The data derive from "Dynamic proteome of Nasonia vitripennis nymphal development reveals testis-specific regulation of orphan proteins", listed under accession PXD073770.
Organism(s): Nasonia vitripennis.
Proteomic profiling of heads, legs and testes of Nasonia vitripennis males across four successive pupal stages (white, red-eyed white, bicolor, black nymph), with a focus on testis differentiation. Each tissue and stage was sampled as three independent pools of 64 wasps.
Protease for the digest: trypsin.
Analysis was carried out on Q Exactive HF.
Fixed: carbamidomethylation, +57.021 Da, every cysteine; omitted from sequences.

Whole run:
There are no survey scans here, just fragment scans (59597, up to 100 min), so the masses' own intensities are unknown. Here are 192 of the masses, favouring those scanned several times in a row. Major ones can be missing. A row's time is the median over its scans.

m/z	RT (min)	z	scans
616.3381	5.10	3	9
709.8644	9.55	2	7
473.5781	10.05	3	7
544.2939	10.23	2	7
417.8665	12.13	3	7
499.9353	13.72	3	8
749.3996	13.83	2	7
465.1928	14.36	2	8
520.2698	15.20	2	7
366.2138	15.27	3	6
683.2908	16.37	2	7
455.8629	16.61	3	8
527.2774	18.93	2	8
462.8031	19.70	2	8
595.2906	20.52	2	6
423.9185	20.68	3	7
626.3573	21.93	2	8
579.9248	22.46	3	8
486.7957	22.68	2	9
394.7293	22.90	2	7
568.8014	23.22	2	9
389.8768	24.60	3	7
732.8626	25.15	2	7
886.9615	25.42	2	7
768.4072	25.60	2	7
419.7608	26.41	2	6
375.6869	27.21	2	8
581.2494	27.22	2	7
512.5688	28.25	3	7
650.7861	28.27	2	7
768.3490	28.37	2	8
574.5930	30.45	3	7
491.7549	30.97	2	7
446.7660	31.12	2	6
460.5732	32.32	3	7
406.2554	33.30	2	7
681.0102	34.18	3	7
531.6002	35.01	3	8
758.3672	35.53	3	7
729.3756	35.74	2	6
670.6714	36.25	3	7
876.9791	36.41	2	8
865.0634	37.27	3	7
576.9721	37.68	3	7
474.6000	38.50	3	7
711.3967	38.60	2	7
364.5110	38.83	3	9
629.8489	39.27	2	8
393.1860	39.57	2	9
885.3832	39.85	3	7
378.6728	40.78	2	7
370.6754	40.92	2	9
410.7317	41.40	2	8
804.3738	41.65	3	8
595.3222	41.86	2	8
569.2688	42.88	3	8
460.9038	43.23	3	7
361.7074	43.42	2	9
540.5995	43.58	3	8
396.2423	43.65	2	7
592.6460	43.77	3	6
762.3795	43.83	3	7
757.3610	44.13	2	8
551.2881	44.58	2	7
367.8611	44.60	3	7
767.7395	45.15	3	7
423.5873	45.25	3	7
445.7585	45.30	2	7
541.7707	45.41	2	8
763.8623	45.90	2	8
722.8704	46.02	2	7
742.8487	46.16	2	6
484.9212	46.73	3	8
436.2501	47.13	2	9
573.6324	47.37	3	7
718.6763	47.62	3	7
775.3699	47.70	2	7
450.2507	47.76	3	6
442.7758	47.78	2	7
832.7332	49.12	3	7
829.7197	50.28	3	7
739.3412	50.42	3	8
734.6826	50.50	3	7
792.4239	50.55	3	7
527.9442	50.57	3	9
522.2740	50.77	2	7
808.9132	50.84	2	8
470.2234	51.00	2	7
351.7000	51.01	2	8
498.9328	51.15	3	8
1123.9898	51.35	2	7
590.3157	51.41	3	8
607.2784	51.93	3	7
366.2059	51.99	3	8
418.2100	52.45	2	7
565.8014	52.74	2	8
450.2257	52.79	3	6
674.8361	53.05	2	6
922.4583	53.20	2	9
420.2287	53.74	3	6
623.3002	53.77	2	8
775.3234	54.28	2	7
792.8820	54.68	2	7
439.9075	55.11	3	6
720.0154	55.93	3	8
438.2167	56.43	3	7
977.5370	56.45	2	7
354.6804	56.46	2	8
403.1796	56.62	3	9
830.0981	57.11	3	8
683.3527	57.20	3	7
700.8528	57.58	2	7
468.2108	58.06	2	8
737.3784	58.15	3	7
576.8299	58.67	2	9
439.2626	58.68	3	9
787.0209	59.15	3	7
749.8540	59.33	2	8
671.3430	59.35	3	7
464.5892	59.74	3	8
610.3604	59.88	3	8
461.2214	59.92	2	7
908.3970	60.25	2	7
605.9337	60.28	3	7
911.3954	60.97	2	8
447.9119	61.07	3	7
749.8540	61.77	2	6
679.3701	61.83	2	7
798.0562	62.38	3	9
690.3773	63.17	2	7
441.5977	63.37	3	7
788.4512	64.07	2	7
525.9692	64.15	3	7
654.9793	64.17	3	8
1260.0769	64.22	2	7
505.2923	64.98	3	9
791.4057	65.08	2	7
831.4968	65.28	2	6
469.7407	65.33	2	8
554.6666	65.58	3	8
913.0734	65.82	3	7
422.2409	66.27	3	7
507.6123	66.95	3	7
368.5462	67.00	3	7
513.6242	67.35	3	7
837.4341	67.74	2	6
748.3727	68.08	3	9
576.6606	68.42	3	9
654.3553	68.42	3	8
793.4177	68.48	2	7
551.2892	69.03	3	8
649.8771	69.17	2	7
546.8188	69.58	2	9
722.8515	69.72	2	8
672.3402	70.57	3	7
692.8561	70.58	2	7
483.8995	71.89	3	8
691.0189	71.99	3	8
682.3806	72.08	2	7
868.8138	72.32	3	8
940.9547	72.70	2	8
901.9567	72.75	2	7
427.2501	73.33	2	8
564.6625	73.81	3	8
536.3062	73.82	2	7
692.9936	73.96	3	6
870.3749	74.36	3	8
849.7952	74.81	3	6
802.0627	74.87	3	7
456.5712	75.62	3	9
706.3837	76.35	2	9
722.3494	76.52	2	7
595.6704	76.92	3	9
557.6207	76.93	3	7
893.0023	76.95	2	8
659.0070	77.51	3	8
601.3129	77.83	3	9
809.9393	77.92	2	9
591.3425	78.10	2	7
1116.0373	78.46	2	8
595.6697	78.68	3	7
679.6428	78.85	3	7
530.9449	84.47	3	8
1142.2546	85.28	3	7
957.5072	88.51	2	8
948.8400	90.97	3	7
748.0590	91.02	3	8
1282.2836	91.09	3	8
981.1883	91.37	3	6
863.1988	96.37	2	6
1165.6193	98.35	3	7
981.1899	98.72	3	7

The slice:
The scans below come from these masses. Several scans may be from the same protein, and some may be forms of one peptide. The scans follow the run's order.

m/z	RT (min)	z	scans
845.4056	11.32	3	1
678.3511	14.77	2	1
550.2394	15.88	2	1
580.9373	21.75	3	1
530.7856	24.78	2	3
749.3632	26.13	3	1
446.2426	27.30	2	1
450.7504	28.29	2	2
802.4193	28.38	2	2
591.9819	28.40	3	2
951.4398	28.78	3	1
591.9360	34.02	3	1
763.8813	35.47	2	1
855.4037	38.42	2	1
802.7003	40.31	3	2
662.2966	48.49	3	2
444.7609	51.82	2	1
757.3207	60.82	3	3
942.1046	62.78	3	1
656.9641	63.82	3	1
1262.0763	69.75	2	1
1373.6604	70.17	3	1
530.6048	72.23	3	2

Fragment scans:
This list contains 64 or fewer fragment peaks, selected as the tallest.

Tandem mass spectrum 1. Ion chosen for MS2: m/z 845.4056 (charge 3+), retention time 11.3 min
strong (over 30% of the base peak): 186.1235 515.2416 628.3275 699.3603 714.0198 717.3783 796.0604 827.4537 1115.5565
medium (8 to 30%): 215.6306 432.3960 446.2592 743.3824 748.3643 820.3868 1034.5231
Sequence: unassigned

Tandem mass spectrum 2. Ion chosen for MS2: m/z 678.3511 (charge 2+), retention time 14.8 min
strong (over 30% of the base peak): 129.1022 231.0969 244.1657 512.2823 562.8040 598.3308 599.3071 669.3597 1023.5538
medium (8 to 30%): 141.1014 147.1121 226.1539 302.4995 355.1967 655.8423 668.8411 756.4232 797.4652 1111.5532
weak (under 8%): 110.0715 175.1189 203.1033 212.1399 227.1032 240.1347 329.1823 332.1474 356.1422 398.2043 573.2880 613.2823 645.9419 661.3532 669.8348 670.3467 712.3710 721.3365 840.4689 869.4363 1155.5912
Sequence: TETPEKAPQTPR selected as M+1 [very strong]
Protein: C2H2-type domain-containing protein (A0A7M7H6M0)
Peak identities:
- 512.2823: y9++
- 669.3597: y6
- 598.3308: y5
- 1023.5538: y9
- 562.8040: y10++
- 231.0969: b2
- 668.8411: p-H2O++
- 355.1967: internal PEK
- 797.4652: y7
- 175.1189: y1
- 398.2043: internal APQT
- 332.1474: b3
- 329.1823: internal EKA
- 203.1033: a2

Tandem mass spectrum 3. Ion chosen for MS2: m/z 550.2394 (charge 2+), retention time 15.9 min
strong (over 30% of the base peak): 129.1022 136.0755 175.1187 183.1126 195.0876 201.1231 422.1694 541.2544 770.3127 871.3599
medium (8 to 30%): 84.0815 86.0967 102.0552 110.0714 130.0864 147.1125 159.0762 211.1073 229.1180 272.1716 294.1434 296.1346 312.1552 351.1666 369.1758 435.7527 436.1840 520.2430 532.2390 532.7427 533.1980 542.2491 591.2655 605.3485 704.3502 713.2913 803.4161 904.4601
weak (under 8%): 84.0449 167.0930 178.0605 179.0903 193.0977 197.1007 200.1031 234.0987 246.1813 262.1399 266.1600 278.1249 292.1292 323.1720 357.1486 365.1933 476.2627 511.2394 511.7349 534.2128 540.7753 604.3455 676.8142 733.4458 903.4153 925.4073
Sequence: EVTGYQCDK [very strong]
Protein: C2H2-type domain-containing protein (A0A7M7H6M0)
Peak identities:
- 201.1231: a2
- 871.3599: y7
- 770.3127: y6
- 129.1022: y1-H2O
- 422.1694: y3
- 136.0755: imm. Y
- 713.2913: y5
- 533.1980: y4-NH3
- 147.1125: y1
- 229.1180: b2
- 312.1552: b3-H2O
- 84.0815: imm. K-NH3
- 211.1073: b2-H2O
- 532.2390: b5-H2O
- 436.1840: y7++
- 159.0762: internal TG
- 130.0864: y1-NH3
- 369.1758: b4-H2O
- 102.0552: a1
- 84.0449: imm. E-H2O
- 292.1292: internal YQ
- 262.1399: y2
- 357.1486: y5++

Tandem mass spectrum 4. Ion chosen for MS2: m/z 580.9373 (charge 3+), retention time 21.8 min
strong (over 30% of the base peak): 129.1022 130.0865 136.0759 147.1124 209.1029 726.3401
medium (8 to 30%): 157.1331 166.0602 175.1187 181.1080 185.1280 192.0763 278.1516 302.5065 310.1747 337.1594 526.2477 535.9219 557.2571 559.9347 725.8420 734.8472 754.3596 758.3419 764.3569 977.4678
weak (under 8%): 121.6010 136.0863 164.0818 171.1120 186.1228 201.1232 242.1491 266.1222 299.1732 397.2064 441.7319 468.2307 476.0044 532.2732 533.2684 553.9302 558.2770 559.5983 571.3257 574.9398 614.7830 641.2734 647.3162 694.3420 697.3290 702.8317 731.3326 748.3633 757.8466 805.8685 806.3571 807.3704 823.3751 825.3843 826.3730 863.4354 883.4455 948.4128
Sequence: AHQLM[Oxidation]M[Oxidation]DKLDESYK [very strong]
Protein: C2H2-type domain-containing protein (A0A7M7H6M0)
Peak identities:
- 129.1022: y1-H2O
- 209.1029: b2
- 147.1124: y1
- 136.0759: imm. Y
- 130.0865: y1-NH3
- 754.3596: y6
- 181.1080: a2
- 337.1594: b3
- 526.2477: y4
- 557.2571: y13+++
- 310.1747: y2
- 559.9347: p-CH4SO+++ M+1
- 758.3419: y12-NH3++
- 266.1222: internal HQ
- 559.5983: p-CH4SO+++
- 826.3730: y13-H2O++
- 641.2734: y5
- 757.8466: y12-H2O++
- 242.1491: internal QL
- 441.7319: y7++
- 397.2064: y3

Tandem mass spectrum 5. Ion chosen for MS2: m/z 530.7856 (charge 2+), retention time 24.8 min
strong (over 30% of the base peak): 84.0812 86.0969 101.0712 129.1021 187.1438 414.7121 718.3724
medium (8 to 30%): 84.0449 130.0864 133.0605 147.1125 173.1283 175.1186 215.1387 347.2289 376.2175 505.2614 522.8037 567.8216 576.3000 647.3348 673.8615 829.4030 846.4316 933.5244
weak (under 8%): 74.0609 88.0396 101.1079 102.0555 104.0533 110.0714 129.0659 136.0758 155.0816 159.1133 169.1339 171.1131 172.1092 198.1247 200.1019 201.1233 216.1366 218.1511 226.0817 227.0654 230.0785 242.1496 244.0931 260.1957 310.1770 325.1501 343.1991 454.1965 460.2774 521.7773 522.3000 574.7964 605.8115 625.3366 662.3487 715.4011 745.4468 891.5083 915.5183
Sequence: TLQAAAESAAK [very strong]
Protein: C2H2-type domain-containing protein (A0A7M7H6M0)
Peak identities:
- 187.1438: a2
- 129.1021: y1-H2O
- 84.0812: imm. K-NH3
- 718.3724: y8
- 414.7121: y9-H2O++
- 101.0712: imm. Q
- 86.0969: imm. L/I
- 147.1125: y1
- 215.1387: b2
- 846.4316: y9
- 647.3348: y7
- 829.4030: y9-NH3
- 576.3000: y6
- 376.2175: y4
- 130.0864: y1-NH3
- 84.0449: imm. E-H2O
- 505.2614: y5
- 343.1991: b3
- 201.1233: y2-NH3
- 200.1019: internal QA
- 218.1511: y2
- 74.0609: a1
- 242.1496: internal LQ
- 102.0555: imm. E
- 521.7773: p-H2O++
- 101.1079: imm. K
- 172.1092: internal QA-CO

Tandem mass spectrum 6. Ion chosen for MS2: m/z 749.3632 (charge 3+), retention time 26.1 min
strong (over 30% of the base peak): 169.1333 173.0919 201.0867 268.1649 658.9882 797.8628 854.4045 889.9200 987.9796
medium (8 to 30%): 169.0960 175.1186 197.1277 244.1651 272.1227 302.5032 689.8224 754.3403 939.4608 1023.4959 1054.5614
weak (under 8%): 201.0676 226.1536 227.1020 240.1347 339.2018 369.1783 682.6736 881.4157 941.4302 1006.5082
Sequence: AEAPVALSEENEETEESKKR [very strong]
Protein: C2H2-type domain-containing protein (A0A7M7H6M0)
Peak identities:
- 889.9200: y15++
- 987.9796: y17++
- 201.0867: b2
- 797.8628: y13++
- 854.4045: y14++
- 169.1333: internal PV-CO
- 658.9882: y17+++
- 173.0919: a2
- 268.1649: internal APV
- 939.4608: y16++
- 1023.4959: y18++
- 197.1277: internal PV
- 272.1227: b3
- 689.8224: y11++
- 175.1186: y1
- 169.0960: internal AP
- 754.3403: y12++
- 339.2018: internal APVA
- 881.4157: y15-NH3++
- 1006.5082: y8
- 369.1783: b4

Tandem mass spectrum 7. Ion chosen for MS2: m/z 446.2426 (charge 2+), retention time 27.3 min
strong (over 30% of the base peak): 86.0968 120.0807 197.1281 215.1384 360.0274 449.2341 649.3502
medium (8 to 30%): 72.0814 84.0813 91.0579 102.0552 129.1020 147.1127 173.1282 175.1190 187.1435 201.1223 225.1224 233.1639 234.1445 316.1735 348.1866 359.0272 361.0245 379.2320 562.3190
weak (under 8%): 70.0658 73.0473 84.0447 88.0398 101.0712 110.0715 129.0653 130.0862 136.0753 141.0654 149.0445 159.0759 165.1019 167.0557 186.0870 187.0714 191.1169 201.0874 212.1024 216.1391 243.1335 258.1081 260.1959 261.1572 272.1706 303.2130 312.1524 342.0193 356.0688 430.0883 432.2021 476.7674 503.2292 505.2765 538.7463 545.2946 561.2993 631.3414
Sequence: ELSLTNSK [very strong]
Protein: C2H2-type domain-containing protein (A0A7M7H6M0)
Peak identities:
- 86.0968: imm. L/I
- 449.2341: y4
- 215.1384: a2
- 649.3502: y6
- 173.1282: internal LS-CO
- 129.1020: y1-H2O
- 562.3190: y5
- 348.1866: y3
- 225.1224: y4++
- 234.1445: y2
- 84.0813: imm. K-NH3
- 147.1127: y1
- 102.0552: a1
- 201.1223: internal LS
- 316.1735: y6-H2O++
- 312.1524: b3-H2O
- 84.0447: imm. E-H2O
- 243.1335: b2
- 216.1391: a2 M+1
- 130.0862: y1-NH3
- 631.3414: y6-H2O
- 545.2946: y5-NH3

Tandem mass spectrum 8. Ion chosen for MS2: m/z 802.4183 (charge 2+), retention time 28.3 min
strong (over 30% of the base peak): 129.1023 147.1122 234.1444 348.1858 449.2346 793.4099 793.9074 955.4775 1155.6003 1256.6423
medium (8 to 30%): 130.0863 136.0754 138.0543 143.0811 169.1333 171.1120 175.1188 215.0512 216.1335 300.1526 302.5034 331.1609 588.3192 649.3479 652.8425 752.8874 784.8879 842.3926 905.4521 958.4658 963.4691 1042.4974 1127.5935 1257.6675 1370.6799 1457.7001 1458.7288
Against scan 7, this peptide measures about 712.35 Da heavier. The peaks in common include that scan's y1, y2, y3, y4 and y6. Shifted by that mass: scan 7's b2 to 955.4775 (b8 here).
Sequence: VAEEQRELSLTNSK [very strong]
Protein: C2H2-type domain-containing protein (A0A7M7H6M0)
Peak identities:
- 129.1023: y1-H2O
- 793.9074: p-NH3++
- 449.2346: y4
- 1155.6003: b10
- 793.4099: p-H2O++
- 234.1444: y2
- 1256.6423: b11
- 348.1858: y3
- 147.1122: y1
- 955.4775: b8
- 1370.6799: b12
- 652.8425: y11++
- 1457.7001: b13
- 171.1120: b2
- 588.3192: y10++
- 1127.5935: a10
- 842.3926: b7
- 649.3479: y6
- 331.1609: y3-NH3
- 130.0863: y1-NH3
- 1042.4974: b9
- 300.1526: b3
- 752.8874: y13++
- 216.1335: y2-H2O

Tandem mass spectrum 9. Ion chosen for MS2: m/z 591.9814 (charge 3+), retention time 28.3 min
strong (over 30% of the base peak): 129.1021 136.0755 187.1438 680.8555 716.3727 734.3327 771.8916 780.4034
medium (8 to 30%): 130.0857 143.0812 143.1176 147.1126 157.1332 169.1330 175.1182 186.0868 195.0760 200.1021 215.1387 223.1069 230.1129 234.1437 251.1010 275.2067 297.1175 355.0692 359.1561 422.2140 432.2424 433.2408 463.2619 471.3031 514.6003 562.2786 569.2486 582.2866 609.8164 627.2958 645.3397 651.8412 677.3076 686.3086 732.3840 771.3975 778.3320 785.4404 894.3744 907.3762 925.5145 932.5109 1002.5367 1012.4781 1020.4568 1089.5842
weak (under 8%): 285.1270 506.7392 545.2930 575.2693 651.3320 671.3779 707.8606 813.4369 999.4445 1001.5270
Against scan 5, the neutral mass is about 713.37 Da heavier. The peaks in common include that scan's b2 and y1. Moved by the same mass: scan 5's y4 to 1089.5842 (y10 here).
Sequence: TLQAAAESAAKAEQEKK [very strong]
Protein: C2H2-type domain-containing protein (A0A7M7H6M0)
Peak identities:
- 187.1438: a2
- 129.1021: y1-H2O
- 780.4034: y15++
- 716.3727: y14++
- 771.8916: y15-NH3++
- 680.8555: y13++
- 215.1387: b2
- 147.1126: y1
- 230.1129: internal SAA
- 645.3397: y12++
- 771.3975: y15-H2O++
- 359.1561: internal AAES
- 143.0812: internal AA
- 1089.5842: y10
- 130.0857: y1-NH3
- 609.8164: y11++
- 275.2067: y2
- 200.1021: internal QA
- 732.3840: y6
- 707.8606: y14-NH3++
- 545.2930: y10++

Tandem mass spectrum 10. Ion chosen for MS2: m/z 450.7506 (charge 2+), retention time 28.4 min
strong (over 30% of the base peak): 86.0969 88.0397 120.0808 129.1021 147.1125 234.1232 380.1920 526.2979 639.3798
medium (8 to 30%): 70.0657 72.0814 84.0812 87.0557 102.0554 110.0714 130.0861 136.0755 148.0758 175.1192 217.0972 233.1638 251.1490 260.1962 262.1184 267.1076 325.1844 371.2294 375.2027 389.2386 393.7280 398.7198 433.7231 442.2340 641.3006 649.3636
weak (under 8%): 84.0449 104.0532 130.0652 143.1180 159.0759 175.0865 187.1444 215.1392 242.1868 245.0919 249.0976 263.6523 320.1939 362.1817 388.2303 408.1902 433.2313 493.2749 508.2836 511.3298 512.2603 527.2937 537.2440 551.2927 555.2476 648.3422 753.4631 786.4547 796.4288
Sequence: NFIHEIK [very strong]
Protein: C2H2-type domain-containing protein (A0A7M7H6M0)
Peak identities:
- 234.1232: a2
- 86.0969: imm. L/I
- 526.2979: y4
- 129.1021: y1-H2O
- 147.1125: y1
- 120.0808: imm. F
- 639.3798: y5
- 380.1920: internal IHE
- 262.1184: b2
- 84.0812: imm. K-NH3
- 260.1962: y2
- 267.1076: internal HE
- 130.0861: y1-NH3
- 87.0557: a1
- 110.0714: imm. H
- 389.2386: y3
- 371.2294: y3-H2O
- 393.7280: y6++
- 251.1490: internal IH
- 375.2027: b3
- 641.3006: b5
- 442.2340: p-NH3++
- 102.0554: imm. E
- 493.2749: internal IHEI
- 84.0449: imm. E-H2O
- 508.2836: y4-H2O
- 263.6523: y4++
- 512.2603: b4
- 362.1817: internal IHE-H2O
- 245.0919: b2-NH3
- 786.4547: y6
- 249.0976: internal HE-H2O
- 320.1939: y5++
- 242.1868: y2-H2O

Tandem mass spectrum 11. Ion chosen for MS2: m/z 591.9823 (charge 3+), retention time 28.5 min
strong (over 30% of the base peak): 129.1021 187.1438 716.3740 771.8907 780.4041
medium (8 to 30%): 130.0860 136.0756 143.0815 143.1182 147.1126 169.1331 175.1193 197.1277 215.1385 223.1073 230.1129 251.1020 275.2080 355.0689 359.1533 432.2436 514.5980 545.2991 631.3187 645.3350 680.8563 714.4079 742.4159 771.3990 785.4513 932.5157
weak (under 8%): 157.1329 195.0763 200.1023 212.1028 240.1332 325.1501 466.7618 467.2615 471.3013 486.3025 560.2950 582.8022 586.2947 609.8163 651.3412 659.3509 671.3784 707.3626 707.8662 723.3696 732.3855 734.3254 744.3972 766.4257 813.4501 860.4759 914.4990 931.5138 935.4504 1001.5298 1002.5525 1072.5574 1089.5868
Same precursor as scan 9 and at about the same time. The peaks in common include that scan's y6, y10, y10++, y11++, y12++, y13++, y14++ and y15++.
Sequence: TLQAAAESAAKAEQEKK [very strong]
Protein: C2H2-type domain-containing protein (A0A7M7H6M0)
Peak identities:
- 187.1438: a2
- 129.1021: y1-H2O
- 780.4041: y15++
- 716.3740: y14++
- 771.8907: y15-NH3++
- 215.1385: b2
- 680.8563: y13++
- 147.1126: y1
- 771.3990: y15-H2O++
- 645.3350: y12++
- 230.1129: internal SAA
- 143.0815: internal AA
- 359.1533: internal AAES
- 275.2080: y2
- 545.2991: y10++
- 130.0860: y1-NH3
- 197.1277: b2-H2O
- 467.2615: b5-H2O
- 732.3855: y6
- 212.1028: internal SAA-H2O
- 609.8163: y11++
- 1002.5525: y9
- 707.8662: y14-NH3++
- 1089.5868: y10
- 707.3626: y14-H2O++
- 860.4759: y7
- 931.5138: y8
- 914.4990: y8-NH3
- 1072.5574: y10-NH3
- 200.1023: internal QA

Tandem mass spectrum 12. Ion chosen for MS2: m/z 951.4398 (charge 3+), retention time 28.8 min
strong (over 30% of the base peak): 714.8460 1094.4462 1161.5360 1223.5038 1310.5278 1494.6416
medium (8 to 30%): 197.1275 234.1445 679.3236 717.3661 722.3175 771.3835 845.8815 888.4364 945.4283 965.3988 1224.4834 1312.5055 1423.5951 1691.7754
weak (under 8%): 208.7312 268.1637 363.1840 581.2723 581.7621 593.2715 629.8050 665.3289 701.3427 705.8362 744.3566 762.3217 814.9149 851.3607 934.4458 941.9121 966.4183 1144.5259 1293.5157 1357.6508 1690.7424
Sequence: SSDKTNEKAEAPVALSEENEETEESK selected as M+1 [very strong]
Protein: C2H2-type domain-containing protein (A0A7M7H6M0)
Peak identities:
- 1310.5278: y11
- 714.8460: b14++
- 1094.4462: y9
- 1161.5360: b11
- 1223.5038: y10
- 1494.6416: y13
- 1423.5951: y12
- 965.3988: y8
- 771.3835: b15++
- 679.3236: b13++
- 845.8815: y15++
- 945.4283: p-NH3+++
- 197.1275: internal PV
- 722.3175: y6
- 234.1445: y2
- 851.3607: y7
- 762.3217: b7
- 814.9149: b16++
- 593.2715: y5
- 581.2723: b11++
- 268.1637: internal APV
- 1690.7424: y15
- 1144.5259: b11-NH3
- 705.8362: b14-H2O++
- 363.1840: y3
- 1357.6508: b13
- 1293.5157: y11-NH3
- 629.8050: b12++

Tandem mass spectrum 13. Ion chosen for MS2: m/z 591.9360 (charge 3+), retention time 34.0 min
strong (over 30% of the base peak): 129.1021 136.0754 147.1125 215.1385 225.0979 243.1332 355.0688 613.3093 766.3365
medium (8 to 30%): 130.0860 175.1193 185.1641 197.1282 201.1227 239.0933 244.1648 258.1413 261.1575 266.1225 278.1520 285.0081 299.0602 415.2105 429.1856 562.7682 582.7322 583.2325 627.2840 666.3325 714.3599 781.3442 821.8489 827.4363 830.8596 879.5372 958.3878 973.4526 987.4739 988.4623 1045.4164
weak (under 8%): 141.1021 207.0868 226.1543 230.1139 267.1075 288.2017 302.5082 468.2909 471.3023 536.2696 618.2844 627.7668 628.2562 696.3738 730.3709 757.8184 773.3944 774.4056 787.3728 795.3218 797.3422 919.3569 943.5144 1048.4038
Sequence: IEYDEHCLTPTHMK [very strong]
Protein: C2H2-type domain-containing protein (A0A7M7H6M0)
Peak identities:
- 129.1021: y1-H2O
- 215.1385: a2
- 136.0754: imm. Y
- 613.3093: y5
- 766.3365: y12++
- 147.1125: y1
- 243.1332: b2
- 830.8596: y13++
- 714.3599: y6
- 987.4739: y8
- 821.8489: y13-H2O++
- 827.4363: y7
- 130.0860: y1-NH3
- 415.2105: y3
- 562.7682: y9++
- 278.1520: y2
- 627.2840: y10++
- 267.1075: internal EH
- 618.2844: y10-H2O++
- 757.8184: y12-NH3++

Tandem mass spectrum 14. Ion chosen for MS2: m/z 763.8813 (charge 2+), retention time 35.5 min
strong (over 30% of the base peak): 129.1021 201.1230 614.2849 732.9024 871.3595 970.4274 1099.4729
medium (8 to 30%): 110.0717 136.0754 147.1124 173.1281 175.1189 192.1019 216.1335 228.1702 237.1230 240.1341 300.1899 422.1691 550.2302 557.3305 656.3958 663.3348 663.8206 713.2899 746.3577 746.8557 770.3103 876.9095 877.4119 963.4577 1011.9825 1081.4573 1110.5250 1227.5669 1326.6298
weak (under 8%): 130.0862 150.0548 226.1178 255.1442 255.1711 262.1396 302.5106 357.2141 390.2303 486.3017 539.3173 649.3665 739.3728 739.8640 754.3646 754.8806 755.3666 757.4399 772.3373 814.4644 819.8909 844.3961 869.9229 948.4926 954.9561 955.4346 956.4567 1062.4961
Against scan 3, this peptide measures about 427.28 Da heavier. Recurring here: that scan's y1, y2, y3, y5, y6 and y7. Shifted by that mass: that scan's b2 to 656.3958 (b6 here).
Sequence: SLVKEVTGYQCDK [very strong]
Protein: C2H2-type domain-containing protein (A0A7M7H6M0)
Peak identities:
- 129.1021: y1-H2O
- 1099.4729: y9
- 201.1230: b2
- 871.3595: y7
- 970.4274: y8
- 614.2849: y10++
- 136.0754: imm. Y
- 173.1281: a2
- 1227.5669: y10
- 770.3103: y6
- 228.1702: internal VK
- 663.8206: y11++
- 557.3305: b5
- 422.1691: y3
- 147.1124: y1
- 550.2302: y4
- 300.1899: b3
- 1326.6298: y11
- 656.3958: b6
- 1081.4573: y9-H2O
- 713.2899: y5
- 130.0862: y1-NH3
- 539.3173: b5-H2O
- 814.4644: b8
- 755.3666: p-NH3++
- 757.4399: b7
- 262.1396: y2
- 357.2141: internal VKE

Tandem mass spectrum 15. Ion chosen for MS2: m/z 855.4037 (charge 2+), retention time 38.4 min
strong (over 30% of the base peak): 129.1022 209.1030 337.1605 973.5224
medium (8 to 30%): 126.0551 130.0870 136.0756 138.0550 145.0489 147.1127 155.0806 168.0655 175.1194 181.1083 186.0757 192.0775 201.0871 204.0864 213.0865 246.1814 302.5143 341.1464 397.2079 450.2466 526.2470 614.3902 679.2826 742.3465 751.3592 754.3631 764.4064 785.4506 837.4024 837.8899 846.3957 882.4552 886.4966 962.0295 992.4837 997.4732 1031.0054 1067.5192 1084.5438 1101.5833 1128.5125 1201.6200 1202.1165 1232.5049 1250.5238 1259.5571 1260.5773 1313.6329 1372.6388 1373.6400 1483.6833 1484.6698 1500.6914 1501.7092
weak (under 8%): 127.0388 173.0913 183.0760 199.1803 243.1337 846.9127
Sequence: AHQLMMDKLDESYK selected as M+1 [very strong]
Protein: C2H2-type domain-containing protein (A0A7M7H6M0)
Peak identities:
- 209.1030: b2
- 129.1022: y1-H2O
- 337.1605: b3
- 147.1127: y1
- 1259.5571: y10
- 1373.6400: y11 M+1
- 1372.6388: y11
- 136.0756: imm. Y
- 1128.5125: y9
- 997.4732: y8
- 181.1083: a2
- 130.0870: y1-NH3
- 397.2079: y3
- 1500.6914: y12
- 846.3957: p-NH3++
- 882.4552: y7
- 742.3465: y12-NH3++
- 526.2470: y4
- 450.2466: b4
- 1483.6833: y12-NH3
- 754.3631: y6

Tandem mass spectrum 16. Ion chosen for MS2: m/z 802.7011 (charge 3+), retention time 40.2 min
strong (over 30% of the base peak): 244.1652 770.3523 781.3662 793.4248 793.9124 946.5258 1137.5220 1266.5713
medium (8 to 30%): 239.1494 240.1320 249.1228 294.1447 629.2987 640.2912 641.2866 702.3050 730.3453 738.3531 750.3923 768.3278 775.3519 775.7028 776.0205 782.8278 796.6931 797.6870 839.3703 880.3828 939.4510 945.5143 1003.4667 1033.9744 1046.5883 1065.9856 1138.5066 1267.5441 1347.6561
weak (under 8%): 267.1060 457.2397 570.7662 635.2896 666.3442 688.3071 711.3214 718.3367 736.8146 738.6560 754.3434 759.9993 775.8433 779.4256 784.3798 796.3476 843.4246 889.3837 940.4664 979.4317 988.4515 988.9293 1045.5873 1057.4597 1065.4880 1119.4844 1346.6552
Sequence: EFPSRIEYDEHCLTPTHM[Oxidation]K [very strong]
Protein: C2H2-type domain-containing protein (A0A7M7H6M0)
Peak identities:
- 781.3662: p-CH4SO+++
- 1137.5220: b9
- 1266.5713: b10
- 1003.4667: y8
- 249.1228: a2
- 629.2987: y5
- 294.1447: y2
- 702.3050: b11++
- 730.3453: y6
- 880.3828: b14-H2O++
- 796.6931: p-H2O+++
- 1065.9856: y17++ M+1
- 889.3837: b14++
- 635.2896: y10++
- 1065.4880: y17++
- 843.4246: y7
- 979.4317: b16-H2O++
- 988.4515: b16++
- 570.7662: y9++

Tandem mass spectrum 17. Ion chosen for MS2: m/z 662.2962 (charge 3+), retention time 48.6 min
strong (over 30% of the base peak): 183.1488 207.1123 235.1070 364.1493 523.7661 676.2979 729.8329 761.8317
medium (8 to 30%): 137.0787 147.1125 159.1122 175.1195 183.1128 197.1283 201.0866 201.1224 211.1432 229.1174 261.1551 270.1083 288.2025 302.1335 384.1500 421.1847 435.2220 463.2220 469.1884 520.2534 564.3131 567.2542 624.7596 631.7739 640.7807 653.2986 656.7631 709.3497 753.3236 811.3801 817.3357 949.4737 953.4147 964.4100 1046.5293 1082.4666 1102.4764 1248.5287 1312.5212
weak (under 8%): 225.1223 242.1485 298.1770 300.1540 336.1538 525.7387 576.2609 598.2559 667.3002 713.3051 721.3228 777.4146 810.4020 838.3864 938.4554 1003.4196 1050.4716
Sequence: YAEVPISNM[Oxidation]FCHVCNK [very strong]
Protein: C2H2-type domain-containing protein (A0A7M7H6M0)
Peak identities:
- 235.1070: b2
- 207.1123: a2
- 364.1493: b3
- 761.8317: y12++
- 183.1488: internal PI-CO
- 729.8329: y12-CH4SO++
- 656.7631: y10++
- 421.1847: y3
- 201.1224: internal IS
- 1312.5212: y10
- 201.0866: internal AE
- 147.1125: y1
- 183.1128: internal IS-H2O
- 211.1432: internal PI
- 520.2534: y4
- 261.1551: y2
- 753.3236: y12-NH3++
- 964.4100: y7
- 1248.5287: y10-CH4SO
- 463.2220: b4
- 197.1283: internal VP
- 817.3357: y6
- 435.2220: a4
- 229.1174: internal EV
- 713.3051: y11++
- 298.1770: internal PIS
- 300.1540: internal AEV
- 336.1538: a3

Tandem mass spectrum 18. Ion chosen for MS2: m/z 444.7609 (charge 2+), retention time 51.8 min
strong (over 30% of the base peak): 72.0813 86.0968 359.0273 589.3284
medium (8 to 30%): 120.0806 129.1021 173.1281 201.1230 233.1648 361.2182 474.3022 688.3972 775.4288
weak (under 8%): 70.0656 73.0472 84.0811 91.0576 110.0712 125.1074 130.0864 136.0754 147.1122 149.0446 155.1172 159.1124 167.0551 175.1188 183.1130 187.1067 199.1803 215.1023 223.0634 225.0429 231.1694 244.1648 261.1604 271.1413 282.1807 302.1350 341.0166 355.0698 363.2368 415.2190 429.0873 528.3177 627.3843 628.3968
Sequence: LSVDLSVR [very strong]
Protein: C2H2-type domain-containing protein (A0A7M7H6M0)
Peak identities:
- 86.0968: imm. L/I
- 72.0813: imm. V
- 589.3284: y5
- 474.3022: y4
- 173.1281: a2
- 201.1230: b2
- 688.3972: y6
- 775.4288: y7
- 361.2182: y3
- 175.1188: y1
- 159.1124: internal SV-CO
- 187.1067: internal SV
- 282.1807: b3-H2O
- 215.1023: internal VD
- 183.1130: b2-H2O
- 415.2190: b4
- 302.1350: internal SVD

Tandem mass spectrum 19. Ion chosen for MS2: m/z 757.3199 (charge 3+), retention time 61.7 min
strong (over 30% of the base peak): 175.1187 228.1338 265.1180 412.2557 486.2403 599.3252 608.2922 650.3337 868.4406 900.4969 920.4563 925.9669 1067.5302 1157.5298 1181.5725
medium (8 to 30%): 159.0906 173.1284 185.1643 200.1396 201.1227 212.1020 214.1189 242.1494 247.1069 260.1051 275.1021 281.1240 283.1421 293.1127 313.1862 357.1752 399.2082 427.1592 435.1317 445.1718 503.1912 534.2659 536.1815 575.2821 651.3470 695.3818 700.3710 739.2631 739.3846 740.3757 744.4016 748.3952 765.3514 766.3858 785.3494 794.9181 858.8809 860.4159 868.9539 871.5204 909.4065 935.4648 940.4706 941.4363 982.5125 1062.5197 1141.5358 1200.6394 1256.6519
Sequence: EYCTM[Oxidation]CDLNFYGTLSSHR [strong]
Protein: C2H2-type domain-containing protein (A0A7M7H6M0)
Peak identities:
- 920.4563: y8
- 265.1180: a2
- 486.2403: y4
- 599.3252: y5
- 175.1187: y1
- 1067.5302: y9
- 1181.5725: y10
- 700.3710: y6
- 435.1317: b3-H2O
- 399.2082: y3
- 275.1021: b2-H2O
- 909.4065: y15++
- 503.1912: internal CDLN
- 534.2659: y9++
- 740.3757: y7-NH3
- 739.3846: y7-H2O
- 536.1815: b4-H2O
- 785.3494: y13++
- 293.1127: b2
- 858.8809: y14++

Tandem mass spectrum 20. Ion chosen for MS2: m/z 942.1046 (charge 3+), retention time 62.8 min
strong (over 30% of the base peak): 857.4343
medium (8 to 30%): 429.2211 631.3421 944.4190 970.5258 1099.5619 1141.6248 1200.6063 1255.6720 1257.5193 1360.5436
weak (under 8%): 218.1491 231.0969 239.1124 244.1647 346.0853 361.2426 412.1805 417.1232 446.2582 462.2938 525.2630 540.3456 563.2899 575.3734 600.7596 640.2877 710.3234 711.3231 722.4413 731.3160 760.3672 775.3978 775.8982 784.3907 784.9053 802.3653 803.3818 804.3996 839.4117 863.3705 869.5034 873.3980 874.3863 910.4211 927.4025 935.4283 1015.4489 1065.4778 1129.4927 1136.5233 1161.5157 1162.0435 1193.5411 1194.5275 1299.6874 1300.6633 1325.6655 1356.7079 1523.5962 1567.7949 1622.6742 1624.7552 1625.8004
Sequence: GDKLDDSAAAADDDYVTEIPEGQIDAK selected as M+2 [very strong]
Protein: C2H2-type domain-containing protein (A0A7M7H6M0)
Peak identities:
- 857.4343: y8
- 1200.6063: y11
- 970.5258: y9
- 1099.5619: y10
- 1360.5436: b14
- 631.3421: y6
- 429.2211: y8++
- 944.4190: b10
- 640.2877: internal PEGQID
- 873.3980: b9
- 1015.4489: b11
- 231.0969: internal TE
- 1299.6874: y12
- 1523.5962: b15
- 1622.6742: b16
- 412.1805: internal PEGQ
- 218.1491: y2
- 839.4117: y8-H2O
- 731.3160: b7
- 446.2582: y4
- 802.3653: b8
- 346.0853: internal DDD
- 525.2630: internal PEGQI
- 417.1232: internal ADDD
- 935.4283: p-H2O+++
- 927.4025: b10-NH3

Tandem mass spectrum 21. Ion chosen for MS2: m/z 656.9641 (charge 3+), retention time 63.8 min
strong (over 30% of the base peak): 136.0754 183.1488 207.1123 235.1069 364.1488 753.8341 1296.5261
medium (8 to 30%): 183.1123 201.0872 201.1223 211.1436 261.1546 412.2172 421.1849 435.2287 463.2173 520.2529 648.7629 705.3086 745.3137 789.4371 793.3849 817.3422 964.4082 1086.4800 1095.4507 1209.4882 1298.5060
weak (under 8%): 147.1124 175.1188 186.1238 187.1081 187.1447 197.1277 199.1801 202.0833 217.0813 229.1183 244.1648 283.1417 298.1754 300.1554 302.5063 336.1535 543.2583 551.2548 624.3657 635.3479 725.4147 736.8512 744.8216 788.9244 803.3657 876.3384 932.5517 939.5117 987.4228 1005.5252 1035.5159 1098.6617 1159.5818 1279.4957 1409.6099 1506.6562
Relative to scan 17, the neutral mass is about 16.00 Da lighter. Shared peaks include that scan's b3, b4, y1, y2, y3, y4, y6 and y7. Shifted by that mass, divided by the ion's charge: that scan's y10 to 1296.5261, y10++ to 648.7629, y11++ to 705.3086, y12++ to 753.8341.
Sequence: YAEVPISNMFCHVCNK [very strong]
Protein: C2H2-type domain-containing protein (A0A7M7H6M0)
Peak identities:
- 136.0754: imm. Y
- 235.1069: b2
- 207.1123: a2
- 753.8341: y12++
- 364.1488: b3
- 183.1488: internal PI-CO
- 1296.5261: y10
- 421.1849: y3
- 648.7629: y10++
- 964.4082: y7
- 201.1223: internal IS
- 211.1436: internal PI
- 817.3422: y6
- 201.0872: internal AE
- 745.3137: y12-NH3++
- 183.1123: internal IS-H2O
- 520.2529: y4
- 705.3086: y11++
- 261.1546: y2
- 463.2173: b4
- 1095.4507: y8
- 1209.4882: y9
- 412.2172: internal PISN
- 229.1183: internal EV
- 803.3657: y13++
- 298.1754: internal PIS
- 147.1124: y1
- 1506.6562: y12
- 336.1535: a3
- 1279.4957: y10-NH3
- 543.2583: internal PISNM
- 300.1554: internal AEV
- 197.1277: internal VP
- 1409.6099: y11
- 202.0833: internal SN
- 744.8216: y12-H2O++

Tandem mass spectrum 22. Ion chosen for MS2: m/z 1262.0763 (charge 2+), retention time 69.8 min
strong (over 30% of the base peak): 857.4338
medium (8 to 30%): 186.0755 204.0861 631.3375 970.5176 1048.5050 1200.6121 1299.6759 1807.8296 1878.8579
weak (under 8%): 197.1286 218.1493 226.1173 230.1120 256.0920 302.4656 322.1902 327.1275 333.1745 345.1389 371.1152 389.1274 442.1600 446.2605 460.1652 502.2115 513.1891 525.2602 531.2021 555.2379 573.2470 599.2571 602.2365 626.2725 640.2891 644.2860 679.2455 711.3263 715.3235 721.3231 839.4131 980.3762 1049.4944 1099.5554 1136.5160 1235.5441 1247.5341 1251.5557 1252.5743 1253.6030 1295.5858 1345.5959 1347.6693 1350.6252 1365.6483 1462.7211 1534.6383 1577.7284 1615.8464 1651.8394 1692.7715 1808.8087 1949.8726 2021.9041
Sequence: LDDSAAAADDDYVTEIPEGQIDAK selected as M+1 [very strong]
Protein: C2H2-type domain-containing protein (A0A7M7H6M0)
Peak identities:
- 857.4338: y8
- 1200.6121: y11
- 970.5176: y9
- 1299.6759: y12
- 631.3375: y6
- 1878.8579: y17
- 1807.8296: y16
- 1252.5743: p-H2O++
- 1949.8726: y18
- 1462.7211: y13
- 1099.5554: y10
- 640.2891: internal PEGQID
- 333.1745: y3
- 1692.7715: y15
- 839.4131: y8-H2O
- 573.2470: b6
- 644.2860: b7
- 446.2605: y4
- 555.2379: b6-H2O
- 218.1493: y2
- 502.2115: b5
- 389.1274: internal DDSA
- 345.1389: internal DSAA
- 626.2725: b7-H2O
- 230.1120: internal SAA
- 715.3235: b8

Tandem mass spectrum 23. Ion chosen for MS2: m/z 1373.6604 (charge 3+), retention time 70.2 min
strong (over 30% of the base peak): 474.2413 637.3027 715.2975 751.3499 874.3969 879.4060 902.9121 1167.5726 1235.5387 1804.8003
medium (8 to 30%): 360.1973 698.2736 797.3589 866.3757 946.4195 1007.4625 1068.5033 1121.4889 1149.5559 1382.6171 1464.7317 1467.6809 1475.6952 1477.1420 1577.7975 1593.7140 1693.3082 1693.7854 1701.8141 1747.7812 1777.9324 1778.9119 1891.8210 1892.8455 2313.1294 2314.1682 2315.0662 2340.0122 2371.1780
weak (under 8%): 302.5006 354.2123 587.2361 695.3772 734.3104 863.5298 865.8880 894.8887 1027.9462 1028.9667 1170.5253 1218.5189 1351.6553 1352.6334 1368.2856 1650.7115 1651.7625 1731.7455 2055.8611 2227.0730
Sequence: TQQDNQPQKVPSLLSLGNNYSGPGPNFNNQQNYNQGR selected as M+2 [very strong]
Protein: C2H2-type domain-containing protein (A0A7M7H6M0)
Peak identities:
- 1167.5726: b10
- 874.3969: y15++
- 902.9121: y16++
- 474.2413: y4
- 1235.5387: y10
- 751.3499: y6
- 879.4060: y7
- 637.3027: y5
- 715.2975: b6
- 1804.8003: y16
- 1747.7812: y15
- 1121.4889: y9
- 1577.7975: b14
- 1007.4625: y8
- 1382.6171: y11
- 1149.5559: b10-H2O
- 360.1973: y3
- 1593.7140: y13
- 1891.8210: y17
- 946.4195: y17++
- 1701.8141: y31++
- 797.3589: y13++
- 1475.6952: y27++
- 698.2736: b6-NH3
- 1777.9324: b16
- 1068.5033: b9
- 2313.1294: b21
- 1464.7317: b13
- 1693.3082: y31-NH3++
- 2340.0122: y21
- 1650.7115: y14
- 865.8880: y15-NH3++
- 1218.5189: y10-NH3
- 354.2123: internal PQK
- 1027.9462: y18++
- 1351.6553: b12
- 587.2361: b5
- 1170.5253: y21++
- 734.3104: y6-NH3

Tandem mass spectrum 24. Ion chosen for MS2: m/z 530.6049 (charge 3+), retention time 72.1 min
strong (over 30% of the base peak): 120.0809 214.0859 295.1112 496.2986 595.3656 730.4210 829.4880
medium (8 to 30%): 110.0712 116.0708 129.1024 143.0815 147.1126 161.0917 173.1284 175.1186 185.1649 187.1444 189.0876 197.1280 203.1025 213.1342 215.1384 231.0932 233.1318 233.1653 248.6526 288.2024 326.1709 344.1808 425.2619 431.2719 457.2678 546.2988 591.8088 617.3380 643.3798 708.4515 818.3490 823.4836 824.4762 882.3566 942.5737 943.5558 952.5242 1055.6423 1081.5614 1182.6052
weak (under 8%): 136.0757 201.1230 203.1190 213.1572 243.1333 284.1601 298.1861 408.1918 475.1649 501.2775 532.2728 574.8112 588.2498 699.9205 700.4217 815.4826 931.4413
Sequence: FM[Oxidation]LTEEDLVAHLR [very strong]
Protein: C2H2-type domain-containing protein (A0A7M7H6M0)
Peak identities:
- 496.2986: y4
- 120.0809: imm. F
- 595.3656: y5
- 295.1112: b2
- 425.2619: y3
- 1081.5614: y9
- 175.1186: y1
- 344.1808: internal LTE
- 215.1384: internal LT
- 708.4515: y6
- 823.4836: y7
- 952.5242: y8
- 288.2024: y2
- 591.8088: y10++
- 197.1280: internal LT-H2O
- 187.1444: internal LT-CO
- 1182.6052: y10
- 213.1342: y3++
- 882.3566: b7
- 326.1709: internal LTE-H2O
- 248.6526: y4++
- 185.1649: internal LV-CO
- 110.0712: imm. H
- 408.1918: b3
- 532.2728: y9-H2O++
- 475.1649: internal TEED
- 213.1572: internal LV
- 298.1861: y5++
- 931.4413: b8-CH4SO

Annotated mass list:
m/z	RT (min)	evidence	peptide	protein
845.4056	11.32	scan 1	unknown	-
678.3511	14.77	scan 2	TETPEKAPQTPR selected as M+1	C2H2-type domain-containing protein (A0A7M7H6M0)
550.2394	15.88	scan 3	EVTGYQCDK	C2H2-type domain-containing protein (A0A7M7H6M0)
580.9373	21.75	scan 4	AHQLM[Oxidation]M[Oxidation]DKLDESYK	C2H2-type domain-containing protein (A0A7M7H6M0)
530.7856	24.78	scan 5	TLQAAAESAAK	C2H2-type domain-containing protein (A0A7M7H6M0)
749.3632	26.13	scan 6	AEAPVALSEENEETEESKKR	C2H2-type domain-containing protein (A0A7M7H6M0)
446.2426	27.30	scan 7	ELSLTNSK	C2H2-type domain-containing protein (A0A7M7H6M0)
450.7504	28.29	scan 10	NFIHEIK	C2H2-type domain-containing protein (A0A7M7H6M0)
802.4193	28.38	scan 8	VAEEQRELSLTNSK	C2H2-type domain-containing protein (A0A7M7H6M0)
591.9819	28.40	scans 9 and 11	TLQAAAESAAKAEQEKK	C2H2-type domain-containing protein (A0A7M7H6M0)
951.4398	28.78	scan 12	SSDKTNEKAEAPVALSEENEETEESK selected as M+1	C2H2-type domain-containing protein (A0A7M7H6M0)
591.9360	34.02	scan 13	IEYDEHCLTPTHMK	C2H2-type domain-containing protein (A0A7M7H6M0)
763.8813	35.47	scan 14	SLVKEVTGYQCDK	C2H2-type domain-containing protein (A0A7M7H6M0)
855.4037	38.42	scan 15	AHQLMMDKLDESYK selected as M+1	C2H2-type domain-containing protein (A0A7M7H6M0)
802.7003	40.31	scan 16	EFPSRIEYDEHCLTPTHM[Oxidation]K	C2H2-type domain-containing protein (A0A7M7H6M0)
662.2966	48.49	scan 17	YAEVPISNM[Oxidation]FCHVCNK	C2H2-type domain-containing protein (A0A7M7H6M0)
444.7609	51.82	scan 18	LSVDLSVR	C2H2-type domain-containing protein (A0A7M7H6M0)
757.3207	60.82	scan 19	EYCTM[Oxidation]CDLNFYGTLSSHR	C2H2-type domain-containing protein (A0A7M7H6M0)
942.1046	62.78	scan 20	GDKLDDSAAAADDDYVTEIPEGQIDAK selected as M+2	C2H2-type domain-containing protein (A0A7M7H6M0)
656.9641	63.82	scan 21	YAEVPISNMFCHVCNK	C2H2-type domain-containing protein (A0A7M7H6M0)
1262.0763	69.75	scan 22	LDDSAAAADDDYVTEIPEGQIDAK selected as M+1	C2H2-type domain-containing protein (A0A7M7H6M0)
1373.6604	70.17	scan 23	TQQDNQPQKVPSLLSLGNNYSGPGPNFNNQQNYNQGR selected as M+2	C2H2-type domain-containing protein (A0A7M7H6M0)
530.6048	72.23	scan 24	FM[Oxidation]LTEEDLVAHLR	C2H2-type domain-containing protein (A0A7M7H6M0)

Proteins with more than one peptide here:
- Scans 2, 3, 4, 5, 6, 7, 8, 9, 10, 11, 12, 13, 14, 15, 16, 17, 18, 19, 20, 21, 22, 23 and 24: 20 peptides of C2H2-type domain-containing protein (A0A7M7H6M0). These scans cover residues 97-133, 216-243, 288-303, 319-332, 344-357, 363-388, 410-428, 469-495, 514-526, 530-542, 549-572 and 670-681 of its 704 residues.